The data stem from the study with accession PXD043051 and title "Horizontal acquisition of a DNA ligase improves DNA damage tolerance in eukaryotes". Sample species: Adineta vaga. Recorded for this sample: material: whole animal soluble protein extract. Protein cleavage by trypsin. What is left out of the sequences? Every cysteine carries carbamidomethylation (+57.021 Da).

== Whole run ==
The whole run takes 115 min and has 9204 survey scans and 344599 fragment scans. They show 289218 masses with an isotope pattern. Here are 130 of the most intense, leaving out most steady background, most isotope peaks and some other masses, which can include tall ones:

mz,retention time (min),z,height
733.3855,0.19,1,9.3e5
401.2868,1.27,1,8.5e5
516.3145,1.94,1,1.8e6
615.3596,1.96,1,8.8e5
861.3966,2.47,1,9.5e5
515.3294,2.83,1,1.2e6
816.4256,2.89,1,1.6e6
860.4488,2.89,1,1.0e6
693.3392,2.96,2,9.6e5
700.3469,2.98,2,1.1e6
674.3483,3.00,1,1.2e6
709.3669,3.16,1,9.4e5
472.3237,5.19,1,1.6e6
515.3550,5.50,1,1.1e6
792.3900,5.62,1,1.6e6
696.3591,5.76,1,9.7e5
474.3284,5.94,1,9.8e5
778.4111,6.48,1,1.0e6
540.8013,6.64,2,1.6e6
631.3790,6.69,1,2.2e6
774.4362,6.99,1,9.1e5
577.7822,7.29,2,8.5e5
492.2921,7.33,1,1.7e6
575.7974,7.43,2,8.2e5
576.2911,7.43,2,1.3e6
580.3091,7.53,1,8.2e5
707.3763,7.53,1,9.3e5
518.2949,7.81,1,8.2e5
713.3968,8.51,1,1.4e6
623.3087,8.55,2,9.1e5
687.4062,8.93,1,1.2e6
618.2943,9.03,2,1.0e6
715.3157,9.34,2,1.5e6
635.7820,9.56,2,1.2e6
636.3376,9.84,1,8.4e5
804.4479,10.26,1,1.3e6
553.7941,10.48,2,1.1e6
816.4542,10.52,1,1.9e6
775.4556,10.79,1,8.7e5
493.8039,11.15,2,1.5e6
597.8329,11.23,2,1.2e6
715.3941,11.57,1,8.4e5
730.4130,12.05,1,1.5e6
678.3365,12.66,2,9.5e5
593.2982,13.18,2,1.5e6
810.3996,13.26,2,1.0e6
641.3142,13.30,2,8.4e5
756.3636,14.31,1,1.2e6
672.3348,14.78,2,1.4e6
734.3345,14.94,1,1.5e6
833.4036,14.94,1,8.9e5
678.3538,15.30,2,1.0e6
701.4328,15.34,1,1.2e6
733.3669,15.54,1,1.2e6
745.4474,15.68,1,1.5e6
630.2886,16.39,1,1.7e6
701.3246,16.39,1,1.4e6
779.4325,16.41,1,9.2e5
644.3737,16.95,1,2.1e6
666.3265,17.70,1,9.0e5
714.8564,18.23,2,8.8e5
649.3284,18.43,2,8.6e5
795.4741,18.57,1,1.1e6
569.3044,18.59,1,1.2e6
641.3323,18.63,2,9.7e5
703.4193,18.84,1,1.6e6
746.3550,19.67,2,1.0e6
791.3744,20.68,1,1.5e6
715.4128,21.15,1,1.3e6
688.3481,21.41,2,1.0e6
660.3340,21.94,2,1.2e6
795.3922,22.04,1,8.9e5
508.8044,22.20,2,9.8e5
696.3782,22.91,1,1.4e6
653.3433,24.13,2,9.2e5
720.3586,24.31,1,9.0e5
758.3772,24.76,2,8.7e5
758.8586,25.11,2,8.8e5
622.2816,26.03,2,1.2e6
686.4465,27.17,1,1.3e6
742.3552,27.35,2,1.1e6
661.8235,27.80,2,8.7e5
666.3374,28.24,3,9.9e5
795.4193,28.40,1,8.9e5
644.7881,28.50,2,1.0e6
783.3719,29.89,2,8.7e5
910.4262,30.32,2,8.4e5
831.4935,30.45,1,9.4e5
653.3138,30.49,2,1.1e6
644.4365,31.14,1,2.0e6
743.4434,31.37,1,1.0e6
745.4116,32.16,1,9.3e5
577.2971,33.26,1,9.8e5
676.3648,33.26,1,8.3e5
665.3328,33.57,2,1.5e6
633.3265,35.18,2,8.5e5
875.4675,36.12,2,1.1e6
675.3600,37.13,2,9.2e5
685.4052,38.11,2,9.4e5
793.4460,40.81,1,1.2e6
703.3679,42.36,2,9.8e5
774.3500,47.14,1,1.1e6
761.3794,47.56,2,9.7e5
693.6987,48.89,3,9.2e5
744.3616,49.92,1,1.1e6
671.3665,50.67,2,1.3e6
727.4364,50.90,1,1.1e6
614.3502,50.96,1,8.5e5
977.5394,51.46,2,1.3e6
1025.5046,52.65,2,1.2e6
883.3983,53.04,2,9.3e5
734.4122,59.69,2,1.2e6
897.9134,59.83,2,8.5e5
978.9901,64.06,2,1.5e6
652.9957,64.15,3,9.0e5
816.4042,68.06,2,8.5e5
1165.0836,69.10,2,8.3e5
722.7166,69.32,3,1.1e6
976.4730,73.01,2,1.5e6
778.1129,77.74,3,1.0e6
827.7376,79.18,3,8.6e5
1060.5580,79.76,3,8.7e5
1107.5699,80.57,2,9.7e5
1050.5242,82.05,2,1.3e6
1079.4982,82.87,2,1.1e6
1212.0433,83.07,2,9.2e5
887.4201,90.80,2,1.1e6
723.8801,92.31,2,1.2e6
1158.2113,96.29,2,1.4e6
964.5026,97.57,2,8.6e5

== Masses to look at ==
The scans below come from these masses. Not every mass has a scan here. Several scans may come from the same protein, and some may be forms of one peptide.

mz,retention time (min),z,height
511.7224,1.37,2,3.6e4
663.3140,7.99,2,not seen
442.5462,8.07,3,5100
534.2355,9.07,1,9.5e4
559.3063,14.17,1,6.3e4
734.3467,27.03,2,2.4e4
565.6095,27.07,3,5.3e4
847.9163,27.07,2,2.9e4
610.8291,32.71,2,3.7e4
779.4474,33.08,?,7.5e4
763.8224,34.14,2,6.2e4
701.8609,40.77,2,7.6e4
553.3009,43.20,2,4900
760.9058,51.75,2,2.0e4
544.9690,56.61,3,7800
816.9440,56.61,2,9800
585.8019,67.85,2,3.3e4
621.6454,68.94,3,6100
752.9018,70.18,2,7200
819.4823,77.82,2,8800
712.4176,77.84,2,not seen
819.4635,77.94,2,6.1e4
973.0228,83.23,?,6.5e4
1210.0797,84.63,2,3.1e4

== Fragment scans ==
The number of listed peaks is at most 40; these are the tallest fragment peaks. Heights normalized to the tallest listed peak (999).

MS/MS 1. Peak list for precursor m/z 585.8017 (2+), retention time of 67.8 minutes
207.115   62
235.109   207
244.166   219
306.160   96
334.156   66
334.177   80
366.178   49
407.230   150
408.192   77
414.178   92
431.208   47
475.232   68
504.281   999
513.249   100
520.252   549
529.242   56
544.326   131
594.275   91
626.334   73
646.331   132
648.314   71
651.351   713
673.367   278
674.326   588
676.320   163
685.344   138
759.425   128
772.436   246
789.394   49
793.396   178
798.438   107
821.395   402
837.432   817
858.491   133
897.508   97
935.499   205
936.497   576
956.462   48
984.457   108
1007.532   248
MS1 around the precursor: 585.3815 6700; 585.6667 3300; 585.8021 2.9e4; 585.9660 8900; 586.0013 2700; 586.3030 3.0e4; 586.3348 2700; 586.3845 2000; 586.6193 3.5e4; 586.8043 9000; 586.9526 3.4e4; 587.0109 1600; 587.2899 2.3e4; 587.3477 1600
Best hit: YAVWFPYPK
Assignment confidence: firm
Peak labels: 207.12: a2; 235.11: b2; 244.17: y2; 306.16: internal WF-CO; 334.16: internal WF; 334.18: b3; 407.23: y3; 408.19: internal FPY; 431.21: internal WFP; 504.28: y4; 520.25: b4; 594.28: internal WFPY; 651.35: y5; 837.43: y6; 936.50: y7; 1007.53: y8
Probably mixed in: RTFDPGFYVEHFIK, 3+, precursor 585.97. Ions: 544.33: y4; 673.37: y5; 674.33: b6; 772.44: y6; 821.40: b7; 935.50: y7; 984.46: b8

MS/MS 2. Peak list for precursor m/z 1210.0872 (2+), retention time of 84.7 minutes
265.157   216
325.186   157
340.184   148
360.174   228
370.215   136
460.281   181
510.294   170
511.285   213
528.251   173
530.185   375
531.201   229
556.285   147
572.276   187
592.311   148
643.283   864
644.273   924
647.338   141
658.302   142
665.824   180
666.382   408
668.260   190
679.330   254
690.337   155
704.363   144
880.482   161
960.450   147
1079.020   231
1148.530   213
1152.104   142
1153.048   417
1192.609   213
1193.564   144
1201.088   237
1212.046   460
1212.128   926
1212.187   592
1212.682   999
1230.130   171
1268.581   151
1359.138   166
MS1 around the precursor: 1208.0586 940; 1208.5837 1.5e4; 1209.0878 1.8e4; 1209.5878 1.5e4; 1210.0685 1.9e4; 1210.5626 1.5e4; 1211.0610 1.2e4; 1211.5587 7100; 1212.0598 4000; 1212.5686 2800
Best hit: LPNGM[Oxidation]DPFTSAPLYCAGVTVYK at M+2
Assignment confidence: tentative
Peak labels: 325.19: b3; 510.29: y4; 644.27: b6; 666.38: y6

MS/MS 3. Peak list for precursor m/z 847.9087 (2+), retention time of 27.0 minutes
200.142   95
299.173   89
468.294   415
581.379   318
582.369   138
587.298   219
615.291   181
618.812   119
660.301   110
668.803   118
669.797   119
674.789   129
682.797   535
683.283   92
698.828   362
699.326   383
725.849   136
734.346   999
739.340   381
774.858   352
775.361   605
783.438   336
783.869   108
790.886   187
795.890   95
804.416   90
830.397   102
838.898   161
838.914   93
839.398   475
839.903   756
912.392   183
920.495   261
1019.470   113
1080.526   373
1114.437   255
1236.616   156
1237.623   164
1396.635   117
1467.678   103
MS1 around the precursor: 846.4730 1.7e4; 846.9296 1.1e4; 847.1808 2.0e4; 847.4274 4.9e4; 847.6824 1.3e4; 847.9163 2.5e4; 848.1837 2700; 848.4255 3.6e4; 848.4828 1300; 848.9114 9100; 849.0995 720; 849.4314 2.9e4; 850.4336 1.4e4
Best hit: NIACGVCHSDLHLAK
Assignment confidence: firm
Peak labels: 200.14: a2; 299.17: b3; 468.29: y4; 581.38: y5; 587.30: a6; 615.29: b6; 618.81: y11++; 682.80: b12++; 698.83: y12++; 699.33: y12++ iso1; 734.35: y13++; 739.34: b13++; 774.86: b14++; 775.36: b14++ iso1; 783.44: y7; 790.89: y14++; 838.90: p-H2O++; 839.40: p-NH3++; 839.90: p-NH3++ iso1; 912.39: b8; 920.50: y8; 1080.53: y9; 1114.44: b10; 1236.62: y11; 1237.62: y11 iso1; 1396.64: y12; 1467.68: y13

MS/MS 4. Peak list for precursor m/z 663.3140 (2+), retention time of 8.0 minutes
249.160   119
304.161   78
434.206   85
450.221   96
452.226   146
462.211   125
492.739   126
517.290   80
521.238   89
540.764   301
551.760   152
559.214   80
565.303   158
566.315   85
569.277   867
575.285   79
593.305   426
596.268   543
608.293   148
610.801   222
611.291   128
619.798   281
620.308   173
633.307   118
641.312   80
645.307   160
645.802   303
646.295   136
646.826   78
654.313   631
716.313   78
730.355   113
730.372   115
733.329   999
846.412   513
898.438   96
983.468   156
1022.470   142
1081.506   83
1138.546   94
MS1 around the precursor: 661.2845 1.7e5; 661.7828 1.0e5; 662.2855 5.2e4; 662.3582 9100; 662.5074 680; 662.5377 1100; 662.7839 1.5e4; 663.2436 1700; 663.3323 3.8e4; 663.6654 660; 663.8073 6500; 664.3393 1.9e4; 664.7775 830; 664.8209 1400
Best hit: STGPHLHYEER
Assignment confidence: firm
Peak labels: 304.16: y2; 462.21: b5-H2O; 540.76: y8++; 559.21: internal HYEE; 569.28: y9++; 575.29: b6-H2O; 593.31: b6; 596.27: y4; 610.80: y10-H2O++; 611.29: y10-NH3++; 619.80: y10++; 654.31: p-H2O++; 730.36: b7; 733.33: y5; 846.41: y6; 983.47: y7; 1022.47: b9

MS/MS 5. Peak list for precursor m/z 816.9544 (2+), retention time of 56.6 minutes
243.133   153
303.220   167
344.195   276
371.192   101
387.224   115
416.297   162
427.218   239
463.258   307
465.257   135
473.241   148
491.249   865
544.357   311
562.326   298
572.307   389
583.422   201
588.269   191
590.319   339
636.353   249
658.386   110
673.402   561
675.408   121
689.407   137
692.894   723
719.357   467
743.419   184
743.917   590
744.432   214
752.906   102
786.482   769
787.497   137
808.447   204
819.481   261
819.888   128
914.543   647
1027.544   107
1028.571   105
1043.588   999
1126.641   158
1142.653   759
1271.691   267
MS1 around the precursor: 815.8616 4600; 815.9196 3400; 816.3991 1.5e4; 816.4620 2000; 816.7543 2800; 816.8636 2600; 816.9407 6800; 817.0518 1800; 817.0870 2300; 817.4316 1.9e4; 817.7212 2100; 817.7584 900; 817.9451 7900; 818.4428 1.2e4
Best hit: FTIEVEQIEQIRK
Assignment confidence: firm
Peak labels: 243.13: internal IE; 344.20: b3-H2O; 371.19: internal EQI; 416.30: y3; 463.26: a4; 473.24: b4-H2O; 491.25: b4; 544.36: y4; 562.33: a5; 572.31: b5-H2O; 590.32: b5; 636.35: y10++; 673.40: y5; 692.89: y11++; 719.36: b6; 743.42: y12++; 786.48: y6; 808.45: p-NH3++; 914.54: y7; 1043.59: y8; 1142.65: y9; 1271.69: y10

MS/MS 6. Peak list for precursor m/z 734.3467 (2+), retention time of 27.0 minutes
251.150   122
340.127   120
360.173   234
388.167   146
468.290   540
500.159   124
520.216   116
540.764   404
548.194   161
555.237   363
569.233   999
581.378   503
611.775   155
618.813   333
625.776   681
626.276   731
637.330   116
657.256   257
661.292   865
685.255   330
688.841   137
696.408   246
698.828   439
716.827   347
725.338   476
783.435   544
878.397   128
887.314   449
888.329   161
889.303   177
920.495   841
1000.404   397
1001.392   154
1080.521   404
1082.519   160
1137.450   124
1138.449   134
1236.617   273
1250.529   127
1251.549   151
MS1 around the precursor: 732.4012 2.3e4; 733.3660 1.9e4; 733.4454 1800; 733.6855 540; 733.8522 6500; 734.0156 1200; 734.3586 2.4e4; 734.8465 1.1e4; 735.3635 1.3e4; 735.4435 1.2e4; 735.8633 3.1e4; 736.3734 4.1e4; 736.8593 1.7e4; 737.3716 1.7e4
Against scan 3, this peptide measures about 227.12 Da lighter. The peaks in common include that scan's y4, y5, y7, y8, y9, y11, y11++ and y12++. Moved by the same mass, divided by the ion's charge: that scan's b6 to 388.17 (b4 here), b8 to 685.26 (b6 here), b10 to 887.31 (b8 here), b12++ to 569.23 (b10++ here), b13++ to 625.78 (b11++ here).
Best hit: ACGVCHSDLHLAK
Assignment confidence: firm
Peak labels: 251.15: internal LH; 340.13: internal HSD; 360.17: a4; 388.17: b4; 468.29: y4; 500.16: internal CHSD; 540.76: y9++; 548.19: b5; 569.23: b10++; 581.38: y5; 618.81: y11++; 625.78: b11++; 626.28: b11++ iso1; 657.26: a6; 661.29: b12++; 685.26: b6; 696.41: y6; 698.83: y12++; 725.34: p-H2O++; 783.44: y7; 887.31: b8; 920.50: y8; 1000.40: b9; 1080.52: y9; 1137.45: b10; 1138.45: b10 iso1; 1236.62: y11; 1250.53: b11

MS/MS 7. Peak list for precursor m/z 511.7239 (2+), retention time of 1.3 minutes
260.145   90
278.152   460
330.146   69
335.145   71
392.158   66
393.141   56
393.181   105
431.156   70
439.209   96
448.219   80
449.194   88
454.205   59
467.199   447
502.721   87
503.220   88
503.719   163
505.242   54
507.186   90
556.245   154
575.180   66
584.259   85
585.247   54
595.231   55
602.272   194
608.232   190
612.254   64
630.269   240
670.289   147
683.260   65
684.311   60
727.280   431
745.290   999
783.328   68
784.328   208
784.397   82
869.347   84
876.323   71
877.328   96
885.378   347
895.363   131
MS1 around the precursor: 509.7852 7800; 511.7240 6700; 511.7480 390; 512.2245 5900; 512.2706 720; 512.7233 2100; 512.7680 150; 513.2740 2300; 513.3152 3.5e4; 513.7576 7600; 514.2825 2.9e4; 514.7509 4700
Best hit: HTNNYDMK
Assignment confidence: firm
Peak labels: 260.15: y2-H2O; 278.15: y2; 335.15: b3-H2O; 392.16: internal NNY; 393.14: internal NYD; 393.18: y3; 449.19: b4-H2O; 467.20: b4; 502.72: p-H2O++; 503.22: p-H2O++ iso1; 507.19: internal NNYD; 556.25: y4; 602.27: a5; 612.25: b5-H2O; 630.27: b5; 670.29: y5; 727.28: b6-H2O; 745.29: b6; 784.33: y6; 876.32: b7; 885.38: y7

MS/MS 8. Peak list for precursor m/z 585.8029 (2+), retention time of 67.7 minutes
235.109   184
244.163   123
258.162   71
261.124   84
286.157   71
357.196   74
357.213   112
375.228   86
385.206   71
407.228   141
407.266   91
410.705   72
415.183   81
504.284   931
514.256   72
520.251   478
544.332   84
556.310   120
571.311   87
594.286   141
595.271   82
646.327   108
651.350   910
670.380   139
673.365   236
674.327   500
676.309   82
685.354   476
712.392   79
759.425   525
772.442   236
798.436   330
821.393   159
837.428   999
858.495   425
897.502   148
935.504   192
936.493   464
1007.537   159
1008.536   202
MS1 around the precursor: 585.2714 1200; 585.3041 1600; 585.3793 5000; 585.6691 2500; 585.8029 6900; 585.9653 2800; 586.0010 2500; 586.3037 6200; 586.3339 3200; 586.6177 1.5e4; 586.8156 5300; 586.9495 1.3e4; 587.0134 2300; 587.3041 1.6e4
The same precursor as scan 1 and at about the same time. Recurring here: that scan's b4, y2, y3, y4, y5, y6, y7 and y8.
Best hit: YAVWFPYPK
Assignment confidence: firm
Peak labels: 235.11: b2; 244.16: y2; 258.16: internal VW-CO; 261.12: internal PY; 286.16: internal VW; 407.23: y3; 410.71: y6-NH3++; 504.28: y4; 520.25: b4; 651.35: y5; 837.43: y6; 936.49: y7; 1007.54: y8; 1008.54: y8 iso1
Probably mixed in: RTFDPGFYVEHFIK, 3+, precursor 585.97. Ions: 407.27: y3; 673.37: y5; 674.33: b6; 821.39: b7; 935.50: y7

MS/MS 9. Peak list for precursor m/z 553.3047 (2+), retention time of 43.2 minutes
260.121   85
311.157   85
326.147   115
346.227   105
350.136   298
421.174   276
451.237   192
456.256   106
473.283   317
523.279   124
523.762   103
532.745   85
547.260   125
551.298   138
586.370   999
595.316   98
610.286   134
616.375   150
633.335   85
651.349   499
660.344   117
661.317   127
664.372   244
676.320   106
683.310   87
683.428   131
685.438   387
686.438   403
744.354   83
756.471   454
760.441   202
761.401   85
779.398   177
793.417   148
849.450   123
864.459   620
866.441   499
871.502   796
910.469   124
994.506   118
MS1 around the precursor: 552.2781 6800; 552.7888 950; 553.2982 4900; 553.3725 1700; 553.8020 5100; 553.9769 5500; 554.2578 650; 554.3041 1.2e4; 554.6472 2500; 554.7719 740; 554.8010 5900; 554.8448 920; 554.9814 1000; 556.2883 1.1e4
Best hit: AYDAVIQGIR
Assignment confidence: firm
Peak labels: 350.14: b3; 421.17: b4; 456.26: y4-NH3; 473.28: y4; 586.37: y5; 633.34: b6; 685.44: y6; 744.35: b7-NH3; 756.47: y7; 871.50: y8

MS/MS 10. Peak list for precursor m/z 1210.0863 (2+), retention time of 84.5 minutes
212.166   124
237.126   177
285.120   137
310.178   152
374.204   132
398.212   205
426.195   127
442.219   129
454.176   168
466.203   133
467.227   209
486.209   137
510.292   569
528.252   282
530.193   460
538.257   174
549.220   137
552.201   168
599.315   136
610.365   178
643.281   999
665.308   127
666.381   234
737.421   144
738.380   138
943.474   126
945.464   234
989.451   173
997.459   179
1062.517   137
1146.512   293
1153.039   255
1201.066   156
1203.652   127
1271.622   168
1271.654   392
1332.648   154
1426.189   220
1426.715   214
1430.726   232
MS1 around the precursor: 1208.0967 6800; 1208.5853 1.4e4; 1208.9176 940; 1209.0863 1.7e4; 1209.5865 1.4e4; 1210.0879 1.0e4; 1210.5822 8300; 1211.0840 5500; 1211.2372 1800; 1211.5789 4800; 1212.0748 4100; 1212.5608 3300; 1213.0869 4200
Best hit: LPNGM[Oxidation]DPFTSAPLYCAGVTVYK at M+2
Assignment confidence: speculative
Alternative assignments: LP[Oxidation]NGMDPFTSAPLYCAGVTVYK at M+2 - speculative; LPN[Deamidated]GM[Oxidation]DPFTSAPLYCAGVTVYK at M+1 - speculative; LPNGMDP[Oxidation]FTSAPLYCAGVTVYK at M+2 - speculative
Peak labels for the first candidate: 310.18: y2; 510.29: y4; 666.38: y6; 737.42: y7; 989.45: b9

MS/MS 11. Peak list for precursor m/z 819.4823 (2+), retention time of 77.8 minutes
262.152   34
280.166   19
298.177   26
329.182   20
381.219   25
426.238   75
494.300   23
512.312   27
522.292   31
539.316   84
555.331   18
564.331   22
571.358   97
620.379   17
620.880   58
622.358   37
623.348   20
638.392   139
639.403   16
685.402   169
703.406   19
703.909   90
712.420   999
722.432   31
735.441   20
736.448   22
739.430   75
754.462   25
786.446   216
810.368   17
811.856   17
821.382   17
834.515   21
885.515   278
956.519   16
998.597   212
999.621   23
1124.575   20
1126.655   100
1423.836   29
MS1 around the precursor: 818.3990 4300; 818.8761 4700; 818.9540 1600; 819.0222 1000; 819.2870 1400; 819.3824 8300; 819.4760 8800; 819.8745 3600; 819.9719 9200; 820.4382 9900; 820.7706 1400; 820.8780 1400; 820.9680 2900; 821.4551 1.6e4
Best hit: TIPSLQLVTNPLVSR
Assignment confidence: firm
Peak labels: 262.15: y2; 280.17: internal IPS-H2O; 298.18: internal IPS; 329.18: internal SLQ; 381.22: b4-H2O; 426.24: internal PSLQ; 494.30: b5-H2O; 512.31: b5; 571.36: y5; 620.38: y11++; 622.36: b6-H2O; 623.35: b6-NH3; 638.39: internal PSLQLV; 685.40: y6; 703.41: y13-H2O++; 703.91: y13-NH3++; 712.42: y13++; 735.44: b7-H2O; 786.45: y7; 834.52: b8-H2O; 885.52: y8; 998.60: y9; 1126.66: y10; 1423.84: y13

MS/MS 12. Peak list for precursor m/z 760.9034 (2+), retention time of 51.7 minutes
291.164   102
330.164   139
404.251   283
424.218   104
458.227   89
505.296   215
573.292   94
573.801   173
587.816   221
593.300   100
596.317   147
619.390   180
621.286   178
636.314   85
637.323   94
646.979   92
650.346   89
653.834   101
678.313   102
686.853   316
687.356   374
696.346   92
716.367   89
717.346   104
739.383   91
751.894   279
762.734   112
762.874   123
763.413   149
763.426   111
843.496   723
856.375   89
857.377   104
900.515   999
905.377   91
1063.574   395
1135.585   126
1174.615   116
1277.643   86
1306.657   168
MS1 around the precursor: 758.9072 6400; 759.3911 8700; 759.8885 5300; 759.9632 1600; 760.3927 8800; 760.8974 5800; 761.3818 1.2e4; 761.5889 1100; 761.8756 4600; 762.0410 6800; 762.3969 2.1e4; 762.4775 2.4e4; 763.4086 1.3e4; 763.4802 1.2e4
Best hit: TIDQYGPQLTSGLK
Assignment confidence: tentative
Alternative assignments: TLDQYGPQLTSGLK - tentative
I/L variants: identical fragment masses.
Peak labels for the first candidate: 330.16: b3; 404.25: y4; 458.23: b4; 505.30: y5; 587.82: y11-NH3++; 596.32: y11++; 621.29: b5; 653.83: y12++; 678.31: b6; 751.89: p-H2O++; 843.50: y8; 900.52: y9; 1063.57: y10; 1174.62: y11-NH3; 1306.66: y12

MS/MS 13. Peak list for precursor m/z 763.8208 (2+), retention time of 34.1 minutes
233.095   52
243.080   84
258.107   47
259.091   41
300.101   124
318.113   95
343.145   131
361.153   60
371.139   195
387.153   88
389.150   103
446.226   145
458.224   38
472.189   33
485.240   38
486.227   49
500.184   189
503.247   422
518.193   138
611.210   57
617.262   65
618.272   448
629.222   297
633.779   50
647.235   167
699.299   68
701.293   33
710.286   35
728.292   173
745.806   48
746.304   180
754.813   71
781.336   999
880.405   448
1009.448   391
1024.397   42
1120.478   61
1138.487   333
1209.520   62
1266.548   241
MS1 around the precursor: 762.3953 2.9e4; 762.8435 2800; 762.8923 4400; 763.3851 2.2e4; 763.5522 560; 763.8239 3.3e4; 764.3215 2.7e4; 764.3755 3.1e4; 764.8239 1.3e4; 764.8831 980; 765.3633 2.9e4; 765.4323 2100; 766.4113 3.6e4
Best hit: EMGAEEVYDGPSDK
Assignment confidence: firm
Peak labels: 233.10: a2; 243.08: b2-H2O; 258.11: internal GAE; 259.09: internal EE; 300.10: b3-H2O; 318.11: b3; 361.15: a4; 371.14: b4-H2O; 387.15: internal GAEE; 389.15: b4; 446.23: y4; 485.24: y5-H2O; 500.18: b5-H2O; 503.25: y5; 518.19: b5; 618.27: y6; 629.22: b6-H2O; 633.78: y12++; 647.24: b6; 699.30: y13++; 728.29: b7-H2O; 746.30: b7; 754.81: p-H2O++; 781.34: y7; 880.41: y8; 1009.45: y9; 1024.40: b9; 1120.48: y10-H2O; 1138.49: y10; 1209.52: y11; 1266.55: y12

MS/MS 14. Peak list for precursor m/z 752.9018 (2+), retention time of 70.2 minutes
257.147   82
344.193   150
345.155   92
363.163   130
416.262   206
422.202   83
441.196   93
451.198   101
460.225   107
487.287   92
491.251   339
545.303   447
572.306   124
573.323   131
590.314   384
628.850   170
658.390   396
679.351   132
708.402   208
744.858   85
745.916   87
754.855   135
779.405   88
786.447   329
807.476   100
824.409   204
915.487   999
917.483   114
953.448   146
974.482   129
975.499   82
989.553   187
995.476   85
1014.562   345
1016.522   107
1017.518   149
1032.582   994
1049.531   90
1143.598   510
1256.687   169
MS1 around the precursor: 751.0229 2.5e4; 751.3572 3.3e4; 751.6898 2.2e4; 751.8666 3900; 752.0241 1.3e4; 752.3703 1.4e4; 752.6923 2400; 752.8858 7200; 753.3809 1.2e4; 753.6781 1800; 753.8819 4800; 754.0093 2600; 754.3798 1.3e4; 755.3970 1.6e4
Relative to scan 5, the neutral mass is about 128.11 Da lighter. Recurring here: that scan's b4 and b5. Moved by the same mass: scan 5's y4 to 416.26 (y3 here), y5 to 545.30 (y4 here), y6 to 658.39 (y5 here), y7 to 786.45 (y6 here), y8 to 915.49 (y7 here).
Best hit: FTIEVEQIEQIR
Assignment confidence: firm
Peak labels: 344.19: b3-H2O; 416.26: y3; 491.25: b4; 545.30: y4; 572.31: y9++; 590.31: b5; 628.85: y10++; 658.39: y5; 786.45: y6; 915.49: y7; 1014.56: y8; 1143.60: y9; 1256.69: y10

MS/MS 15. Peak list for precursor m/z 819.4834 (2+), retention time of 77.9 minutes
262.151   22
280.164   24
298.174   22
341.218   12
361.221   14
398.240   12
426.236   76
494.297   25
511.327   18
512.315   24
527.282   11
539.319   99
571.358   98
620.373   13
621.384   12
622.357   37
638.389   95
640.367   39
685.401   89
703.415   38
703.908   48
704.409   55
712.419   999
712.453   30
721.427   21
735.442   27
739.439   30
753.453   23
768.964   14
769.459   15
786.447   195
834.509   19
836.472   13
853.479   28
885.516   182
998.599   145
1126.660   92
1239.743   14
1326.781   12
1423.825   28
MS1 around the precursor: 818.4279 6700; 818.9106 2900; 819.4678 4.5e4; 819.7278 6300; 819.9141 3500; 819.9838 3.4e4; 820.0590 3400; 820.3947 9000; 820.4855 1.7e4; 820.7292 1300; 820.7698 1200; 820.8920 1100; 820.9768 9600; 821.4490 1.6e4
The same precursor as scan 11 and at about the same time. The peaks in common include scan 11's y6, y7, y8, y9, y10, y11++, y13 and y13++.
Best hit: TIPSLQLVTNPLVSR
Assignment confidence: firm
Peak labels: 262.15: y2; 341.22: internal QLV; 361.22: y3; 426.24: internal PSLQ; 494.30: b5-H2O; 512.32: b5; 539.32: internal PSLQL; 571.36: y5; 620.37: y11++; 622.36: b6-H2O; 638.39: internal PSLQLV; 640.37: b6; 685.40: y6; 703.42: y13-H2O++; 703.91: y13-NH3++; 704.41: y13-NH3++ iso1; 712.42: y13++; 735.44: b7-H2O; 753.45: b7; 768.96: y14++; 769.46: y14++ iso1; 786.45: y7; 834.51: b8-H2O; 885.52: y8; 998.60: y9; 1126.66: y10; 1239.74: y11; 1326.78: y12; 1423.83: y13

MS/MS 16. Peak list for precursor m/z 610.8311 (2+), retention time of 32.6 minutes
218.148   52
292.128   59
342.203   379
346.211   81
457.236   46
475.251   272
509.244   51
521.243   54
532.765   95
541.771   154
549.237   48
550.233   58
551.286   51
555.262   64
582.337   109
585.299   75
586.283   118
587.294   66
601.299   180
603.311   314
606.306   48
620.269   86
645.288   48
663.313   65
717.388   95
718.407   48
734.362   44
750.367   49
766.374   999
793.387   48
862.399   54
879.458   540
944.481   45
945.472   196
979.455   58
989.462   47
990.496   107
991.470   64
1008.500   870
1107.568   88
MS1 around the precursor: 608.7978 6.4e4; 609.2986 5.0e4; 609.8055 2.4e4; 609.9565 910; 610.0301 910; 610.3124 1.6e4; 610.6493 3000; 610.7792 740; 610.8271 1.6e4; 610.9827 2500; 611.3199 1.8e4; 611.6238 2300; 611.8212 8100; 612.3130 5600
Best hit: LVEIYQEQAK
Assignment confidence: firm
Peak labels: 218.15: y2; 292.13: internal YQ; 342.20: b3; 346.21: y3; 457.24: y4-H2O; 475.25: y4; 585.30: y5-H2O; 586.28: y5-NH3; 603.31: y5; 766.37: y6; 879.46: y7; 990.50: y8-H2O; 991.47: y8-NH3; 1008.50: y8; 1107.57: y9

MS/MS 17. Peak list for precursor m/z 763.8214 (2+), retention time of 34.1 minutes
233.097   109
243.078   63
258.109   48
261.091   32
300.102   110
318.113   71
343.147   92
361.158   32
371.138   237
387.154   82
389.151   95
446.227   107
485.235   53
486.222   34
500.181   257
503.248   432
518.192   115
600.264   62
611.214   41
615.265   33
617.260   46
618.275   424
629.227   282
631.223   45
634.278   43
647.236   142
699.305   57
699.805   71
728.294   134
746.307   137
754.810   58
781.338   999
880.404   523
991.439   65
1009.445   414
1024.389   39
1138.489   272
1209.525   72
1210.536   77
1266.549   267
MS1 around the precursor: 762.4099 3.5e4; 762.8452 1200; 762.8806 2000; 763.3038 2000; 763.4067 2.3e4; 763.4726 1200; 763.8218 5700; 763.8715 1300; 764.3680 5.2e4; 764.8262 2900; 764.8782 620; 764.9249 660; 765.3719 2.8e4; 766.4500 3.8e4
Same precursor as scan 13 and at about the same time. Recurring here: that scan's y6, y7, y8, y9, y10, y11, y12 and y13++.
Best hit: EMGAEEVYDGPSDK
Assignment confidence: firm
Peak labels: 233.10: a2; 243.08: b2-H2O; 258.11: internal GAE; 261.09: b2; 300.10: b3-H2O; 318.11: b3; 361.16: a4; 371.14: b4-H2O; 387.15: internal GAEE; 389.15: b4; 446.23: y4; 485.24: y5-H2O; 486.22: y5-NH3; 500.18: b5-H2O; 503.25: y5; 518.19: b5; 600.26: y6-H2O; 618.28: y6; 629.23: b6-H2O; 647.24: b6; 699.31: y13++; 699.81: y13++ iso1; 728.29: b7-H2O; 746.31: b7; 754.81: p-H2O++; 781.34: y7; 880.40: y8; 991.44: y9-H2O; 1009.45: y9; 1024.39: b9; 1138.49: y10; 1209.53: y11; 1210.54: y11 iso1; 1266.55: y12

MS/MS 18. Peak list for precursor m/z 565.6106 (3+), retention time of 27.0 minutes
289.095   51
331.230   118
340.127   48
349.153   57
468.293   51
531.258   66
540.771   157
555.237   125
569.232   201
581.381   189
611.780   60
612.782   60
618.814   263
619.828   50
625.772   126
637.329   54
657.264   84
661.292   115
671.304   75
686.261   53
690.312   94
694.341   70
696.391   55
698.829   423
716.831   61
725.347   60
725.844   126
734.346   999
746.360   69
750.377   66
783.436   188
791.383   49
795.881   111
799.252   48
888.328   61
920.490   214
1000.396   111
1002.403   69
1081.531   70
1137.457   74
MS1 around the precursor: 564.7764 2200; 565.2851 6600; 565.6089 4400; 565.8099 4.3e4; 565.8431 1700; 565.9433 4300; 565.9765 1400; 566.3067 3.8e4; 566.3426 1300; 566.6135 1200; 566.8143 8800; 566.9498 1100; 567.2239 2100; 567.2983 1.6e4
Same neutral mass as scan 3, at another charge and at about the same time. Recurring here: scan 3's y4, y5, y7, y8, y11++, y12++ and y13++.
Best hit: NIACGVCHSDLHLAK
Assignment confidence: firm
Peak labels: 289.10: internal ACG; 331.23: y3; 340.13: internal HSD; 468.29: y4; 540.77: y9++; 581.38: y5; 618.81: y11++; 690.31: y12-NH3++; 696.39: y6; 698.83: y12++; 725.35: y13-H2O++; 725.84: y13-NH3++; 734.35: y13++; 783.44: y7; 920.49: y8

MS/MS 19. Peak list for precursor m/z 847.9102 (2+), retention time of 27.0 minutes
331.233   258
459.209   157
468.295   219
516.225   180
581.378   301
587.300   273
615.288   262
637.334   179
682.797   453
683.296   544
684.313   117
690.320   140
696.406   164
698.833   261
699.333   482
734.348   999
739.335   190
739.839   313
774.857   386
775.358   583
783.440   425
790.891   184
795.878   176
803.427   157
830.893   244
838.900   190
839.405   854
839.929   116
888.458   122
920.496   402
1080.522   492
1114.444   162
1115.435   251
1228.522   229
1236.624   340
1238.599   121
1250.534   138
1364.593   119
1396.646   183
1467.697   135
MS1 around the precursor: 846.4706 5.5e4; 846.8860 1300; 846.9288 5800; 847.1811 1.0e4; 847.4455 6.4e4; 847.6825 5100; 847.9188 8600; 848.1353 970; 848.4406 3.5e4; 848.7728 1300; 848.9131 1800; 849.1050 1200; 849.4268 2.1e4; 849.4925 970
Same precursor as scan 3 and at about the same time. The peaks in common include that scan's y8, y9, y11, y12, y12++, y13, y13++ and y14++.
Best hit: NIACGVCHSDLHLAK
Assignment confidence: firm
Peak labels: 331.23: y3; 459.21: b4; 468.30: y4; 516.23: b5; 581.38: y5; 587.30: a6; 615.29: b6; 682.80: b12++; 683.30: b12++ iso1; 690.32: y12-NH3++; 696.41: y6; 698.83: y12++; 734.35: y13++; 739.34: b13++; 739.84: b13++ iso1; 774.86: b14++; 775.36: b14++ iso1; 783.44: y7; 790.89: y14++; 838.90: p-H2O++; 839.41: p-NH3++; 920.50: y8; 1080.52: y9; 1114.44: b10; 1236.62: y11; 1364.59: b12; 1396.65: y12; 1467.70: y13

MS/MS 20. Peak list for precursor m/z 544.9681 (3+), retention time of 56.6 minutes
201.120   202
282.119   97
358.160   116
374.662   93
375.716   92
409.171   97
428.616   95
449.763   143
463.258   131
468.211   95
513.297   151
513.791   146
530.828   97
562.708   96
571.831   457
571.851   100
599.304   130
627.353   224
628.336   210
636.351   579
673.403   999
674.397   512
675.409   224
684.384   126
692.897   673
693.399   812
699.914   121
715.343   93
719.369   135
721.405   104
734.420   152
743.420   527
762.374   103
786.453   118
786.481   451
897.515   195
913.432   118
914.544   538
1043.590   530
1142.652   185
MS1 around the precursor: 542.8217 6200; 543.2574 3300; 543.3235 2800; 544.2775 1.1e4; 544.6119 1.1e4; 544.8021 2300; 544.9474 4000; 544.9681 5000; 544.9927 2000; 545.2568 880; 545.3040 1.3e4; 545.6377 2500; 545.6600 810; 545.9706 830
The same neutral mass as scan 5, at another charge and at about the same time. Shared peaks include scan 5's y5, y6, y7, y8, y9, y10++, y11++ and y12++.
Best hit: FTIEVEQIEQIRK
Assignment confidence: firm
Peak labels: 358.16: internal EVE; 513.30: y8-H2O++; 513.79: y8-NH3++; 571.83: y9++; 627.35: y10-H2O++; 636.35: y10++; 673.40: y5; 684.38: y11-NH3++; 692.90: y11++; 693.40: y11++ iso1; 719.37: b6; 734.42: y12-H2O++; 743.42: y12++; 786.48: y6; 897.52: y7-NH3; 914.54: y7; 1043.59: y8; 1142.65: y9

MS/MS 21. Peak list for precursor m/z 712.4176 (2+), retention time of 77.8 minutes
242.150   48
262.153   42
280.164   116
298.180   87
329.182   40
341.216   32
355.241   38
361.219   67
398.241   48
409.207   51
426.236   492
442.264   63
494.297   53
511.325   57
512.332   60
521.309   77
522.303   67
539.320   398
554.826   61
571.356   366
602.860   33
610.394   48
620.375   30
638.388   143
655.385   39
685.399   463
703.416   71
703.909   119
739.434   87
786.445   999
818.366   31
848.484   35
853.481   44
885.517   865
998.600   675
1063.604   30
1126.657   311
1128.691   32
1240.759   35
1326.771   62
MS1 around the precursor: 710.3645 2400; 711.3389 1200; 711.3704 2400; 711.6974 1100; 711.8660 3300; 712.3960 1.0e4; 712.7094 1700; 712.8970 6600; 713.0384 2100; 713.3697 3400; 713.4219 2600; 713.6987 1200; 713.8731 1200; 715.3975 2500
Against scan 11, this peptide measures about 214.13 Da lighter. Recurring here: that scan's y2, y5, y6, y7, y8, y9, y10 and y11++. Moved by the same mass: scan 11's b5 to 298.18 (b3 here).
Best hit: PSLQLVTNPLVSR
Assignment confidence: good
Alternative assignments: PSLQIVTNPLVSR - speculative
I/L variants: identical fragment masses.
Peak labels for the first candidate: 242.15: internal LQ; 262.15: y2; 280.16: b3-H2O; 298.18: b3; 329.18: internal SLQ; 341.22: internal QLV; 361.22: y3; 398.24: a4; 409.21: b4-NH3; 426.24: b4; 442.26: internal SLQL; 511.33: a5; 521.31: b5-H2O; 539.32: b5; 554.83: y10-H2O++; 571.36: y5; 610.39: a6; 620.38: y11++; 638.39: b6; 655.39: y12-NH3++; 685.40: y6; 703.42: p-H2O++; 703.91: p-NH3++; 739.43: b7; 786.45: y7; 853.48: b8; 885.52: y8; 998.60: y9; 1063.60: b10; 1126.66: y10; 1326.77: y12

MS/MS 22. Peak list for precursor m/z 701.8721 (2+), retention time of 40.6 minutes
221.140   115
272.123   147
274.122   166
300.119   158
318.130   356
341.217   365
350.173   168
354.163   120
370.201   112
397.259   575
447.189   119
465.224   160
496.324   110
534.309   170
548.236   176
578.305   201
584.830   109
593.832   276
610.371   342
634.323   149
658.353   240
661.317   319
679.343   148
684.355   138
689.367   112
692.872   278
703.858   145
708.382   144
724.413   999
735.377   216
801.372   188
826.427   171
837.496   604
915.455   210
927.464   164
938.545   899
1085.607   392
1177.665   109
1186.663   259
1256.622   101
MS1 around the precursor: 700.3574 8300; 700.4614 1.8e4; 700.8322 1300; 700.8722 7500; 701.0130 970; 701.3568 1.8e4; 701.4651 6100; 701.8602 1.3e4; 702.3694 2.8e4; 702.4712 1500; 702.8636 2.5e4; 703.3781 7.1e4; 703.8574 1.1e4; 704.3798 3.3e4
Best hit: SETFTINNVHLK
Assignment confidence: firm
Peak labels: 300.12: b3-H2O; 318.13: b3; 350.17: internal TFT; 397.26: y3; 447.19: b4-H2O; 465.22: internal NNVH; 496.32: y4; 534.31: y9-H2O++; 548.24: b5-H2O; 584.83: y10-H2O++; 593.83: y10++; 610.37: y5; 658.35: y11++; 661.32: b6-H2O; 679.34: b6; 692.87: p-H2O++; 724.41: y6; 837.50: y7; 938.55: y8; 1085.61: y9; 1186.66: y10; 1256.62: b11

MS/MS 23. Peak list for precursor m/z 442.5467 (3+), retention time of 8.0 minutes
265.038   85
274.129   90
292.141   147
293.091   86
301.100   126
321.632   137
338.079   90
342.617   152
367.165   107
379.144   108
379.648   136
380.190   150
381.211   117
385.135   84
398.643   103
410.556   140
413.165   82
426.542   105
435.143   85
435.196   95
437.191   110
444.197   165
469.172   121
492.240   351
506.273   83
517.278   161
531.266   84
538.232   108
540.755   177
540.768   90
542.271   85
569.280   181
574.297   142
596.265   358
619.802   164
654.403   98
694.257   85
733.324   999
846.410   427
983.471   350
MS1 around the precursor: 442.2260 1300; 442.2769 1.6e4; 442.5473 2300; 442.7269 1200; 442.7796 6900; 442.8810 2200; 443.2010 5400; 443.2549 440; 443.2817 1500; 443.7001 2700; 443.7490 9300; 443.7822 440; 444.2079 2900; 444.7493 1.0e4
Same neutral mass as scan 4, in a different charge state and at about the same time. Recurring here: scan 4's y4, y5, y6, y7, y8++, y9++ and y10++.
Best hit: STGPHLHYEER
Assignment confidence: firm
Peak labels: 292.14: internal GPH; 367.17: y5++; 492.24: y7++; 540.77: y8++; 569.28: y9++; 596.27: y4; 619.80: y10++; 733.32: y5; 846.41: y6; 983.47: y7

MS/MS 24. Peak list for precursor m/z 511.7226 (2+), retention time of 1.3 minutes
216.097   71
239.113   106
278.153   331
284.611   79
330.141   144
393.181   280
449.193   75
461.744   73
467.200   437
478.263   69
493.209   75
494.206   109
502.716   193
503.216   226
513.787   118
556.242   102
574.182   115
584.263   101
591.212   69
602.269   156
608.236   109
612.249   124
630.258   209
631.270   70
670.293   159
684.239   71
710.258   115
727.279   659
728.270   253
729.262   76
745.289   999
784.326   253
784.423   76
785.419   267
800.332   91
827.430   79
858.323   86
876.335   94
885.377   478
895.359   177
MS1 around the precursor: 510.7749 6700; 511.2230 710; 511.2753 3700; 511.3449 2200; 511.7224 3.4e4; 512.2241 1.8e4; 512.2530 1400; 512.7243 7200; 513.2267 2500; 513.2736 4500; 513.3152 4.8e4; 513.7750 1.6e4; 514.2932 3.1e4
The same precursor as scan 7 and at about the same time. Shared peaks include that scan's b6, b7, y2, y3, y4, y5, y6 and y7.
Best hit: HTNNYDMK
Assignment confidence: firm
Peak labels: 216.10: internal TN; 239.11: b2; 278.15: y2; 330.14: internal TNN; 393.18: y3; 449.19: b4-H2O; 467.20: b4; 502.72: p-H2O++; 503.22: p-NH3++; 556.24: y4; 602.27: a5; 612.25: b5-H2O; 630.26: b5; 670.29: y5; 727.28: b6-H2O; 728.27: b6-NH3; 745.29: b6; 784.33: y6; 858.32: b7-H2O; 876.34: b7; 885.38: y7

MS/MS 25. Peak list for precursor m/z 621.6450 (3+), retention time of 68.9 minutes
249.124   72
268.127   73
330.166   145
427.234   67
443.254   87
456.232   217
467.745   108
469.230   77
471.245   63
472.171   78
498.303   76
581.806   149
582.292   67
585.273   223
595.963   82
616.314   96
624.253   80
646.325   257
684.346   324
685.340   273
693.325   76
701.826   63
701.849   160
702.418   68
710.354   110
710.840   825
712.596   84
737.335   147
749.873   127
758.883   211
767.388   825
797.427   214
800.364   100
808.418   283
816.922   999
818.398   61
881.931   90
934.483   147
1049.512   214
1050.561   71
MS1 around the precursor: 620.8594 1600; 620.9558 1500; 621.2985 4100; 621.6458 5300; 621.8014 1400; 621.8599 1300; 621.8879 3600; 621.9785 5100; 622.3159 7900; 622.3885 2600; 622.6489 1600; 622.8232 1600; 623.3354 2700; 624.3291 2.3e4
Best hit: TEVLEELDHLVESHGR
Assignment confidence: firm
Peak labels: 330.17: b3; 443.25: b4; 456.23: y4; 467.75: y8++; 471.25: internal EVLE; 581.81: y10++; 585.27: y5; 646.33: y11++; 684.35: y6; 701.85: y12-H2O++; 710.84: y12++; 758.88: y13-NH3++; 767.39: y13++; 797.43: y7; 808.42: y14-NH3++; 816.92: y14++; 934.48: y8; 1049.51: y9

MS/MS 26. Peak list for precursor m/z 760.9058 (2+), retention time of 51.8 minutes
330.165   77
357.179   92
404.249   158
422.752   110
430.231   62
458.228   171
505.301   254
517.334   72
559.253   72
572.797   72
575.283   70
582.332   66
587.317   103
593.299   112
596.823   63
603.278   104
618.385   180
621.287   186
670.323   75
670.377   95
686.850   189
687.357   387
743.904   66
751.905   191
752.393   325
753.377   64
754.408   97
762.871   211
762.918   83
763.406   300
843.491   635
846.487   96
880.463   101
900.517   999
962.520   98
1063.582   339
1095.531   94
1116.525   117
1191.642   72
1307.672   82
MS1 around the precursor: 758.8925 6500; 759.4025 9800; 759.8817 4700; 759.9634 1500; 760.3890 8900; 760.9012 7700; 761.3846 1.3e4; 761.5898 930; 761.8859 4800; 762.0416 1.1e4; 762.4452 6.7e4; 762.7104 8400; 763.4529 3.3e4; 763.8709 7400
Best hit: TIDQYGPQLTSGLK
Assignment confidence: tentative
Alternative assignments: TLDQYGPQLTSGLK - tentative
I/L variants: identical fragment masses.
Peak labels for the first candidate: 330.17: b3; 357.18: internal IDQ; 404.25: y4; 430.23: a4; 458.23: b4; 505.30: y5; 587.32: y11-H2O++; 593.30: a5; 603.28: b5-H2O; 618.39: y6; 621.29: b5; 751.91: p-H2O++; 752.39: p-NH3++; 843.49: y8; 900.52: y9; 1063.58: y10; 1191.64: y11

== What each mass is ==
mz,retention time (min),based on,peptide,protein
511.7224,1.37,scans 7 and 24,HTNNYDMK,SUEL-type lectin domain-containing protein (A0A815H2S0)
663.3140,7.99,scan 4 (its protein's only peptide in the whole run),STGPHLHYEER,M23ase beta-sheet core domain-containing protein (A0A814CXP9) (rests on one peptide)
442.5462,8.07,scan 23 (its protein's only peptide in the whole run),STGPHLHYEER,M23ase beta-sheet core domain-containing protein (A0A814CXP9) (rests on one peptide)
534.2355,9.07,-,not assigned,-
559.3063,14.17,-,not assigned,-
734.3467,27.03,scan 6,ACGVCHSDLHLAK,Enoyl reductase (ER) domain-containing protein (A0A815EJ16)
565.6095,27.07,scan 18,NIACGVCHSDLHLAK,Enoyl reductase (ER) domain-containing protein (A0A815EJ16)
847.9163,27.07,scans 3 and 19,NIACGVCHSDLHLAK,Enoyl reductase (ER) domain-containing protein (A0A815EJ16)
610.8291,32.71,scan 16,LVEIYQEQAK,SUEL-type lectin domain-containing protein (A0A815H2S0)
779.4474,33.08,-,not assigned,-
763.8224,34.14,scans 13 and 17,EMGAEEVYDGPSDK,Enoyl reductase (ER) domain-containing protein (A0A815EJ16)
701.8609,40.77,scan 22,SETFTINNVHLK,Uncharacterized protein (A0A814N008)
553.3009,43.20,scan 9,AYDAVIQGIR,SUEL-type lectin domain-containing protein (A0A815H2S0)
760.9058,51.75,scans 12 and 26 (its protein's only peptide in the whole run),TIDQYGPQLTSGLK (I or L uncertain),UDENN domain-containing protein (A0A815LVS4) (rests on one peptide)
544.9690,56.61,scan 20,FTIEVEQIEQIRK,SUEL-type lectin domain-containing protein (A0A815H2S0)
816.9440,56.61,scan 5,FTIEVEQIEQIRK,SUEL-type lectin domain-containing protein (A0A815H2S0)
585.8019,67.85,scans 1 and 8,YAVWFPYPK,SUEL-type lectin domain-containing protein (A0A815H2S0)
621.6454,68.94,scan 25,TEVLEELDHLVESHGR,Uncharacterized protein (A0A814N008)
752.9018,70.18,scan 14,FTIEVEQIEQIR,SUEL-type lectin domain-containing protein (A0A815H2S0)
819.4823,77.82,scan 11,TIPSLQLVTNPLVSR,SUEL-type lectin domain-containing protein (A0A815H2S0)
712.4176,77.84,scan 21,PSLQLVTNPLVSR,SUEL-type lectin domain-containing protein (A0A815H2S0)
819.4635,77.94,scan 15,TIPSLQLVTNPLVSR,SUEL-type lectin domain-containing protein (A0A815H2S0)
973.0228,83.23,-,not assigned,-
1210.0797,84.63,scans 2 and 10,LPNGM[Oxidation]DPFTSAPLYCAGVTVYK at M+2 (only a guess),"Enoyl reductase (ER) domain-containing protein (A0A815EJ16), if the peptide is right"

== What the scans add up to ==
- Scans 1, 5, 7, 8, 9, 11, 14, 15, 16, 20, 21 and 24: 8 peptides of SUEL-type lectin domain-containing protein (IZO911_LOCUS36634, A0A815H2S0, Adineta steineri). These scans cover residues 422-431, 650-664, 687-695, 928-937, 939-946 and 1006-1018 of its 1196 residues.
- Scans 3, 6, 13, 17, 18 and 19: 3 peptides of Enoyl reductase (ER) domain-containing protein (XAT740_LOCUS29366, A0A815EJ16, Adineta ricciae). These scans cover residues 33-47 and 210-223 of its 344 residues. Scans 2 and 10 may belong here too.
- Scans 22 and 25: 2 peptides of Uncharacterized protein (JYZ213_LOCUS20591, A0A814N008, Adineta steineri). These scans cover residues 227-242 and 312-323 of its 328 residues.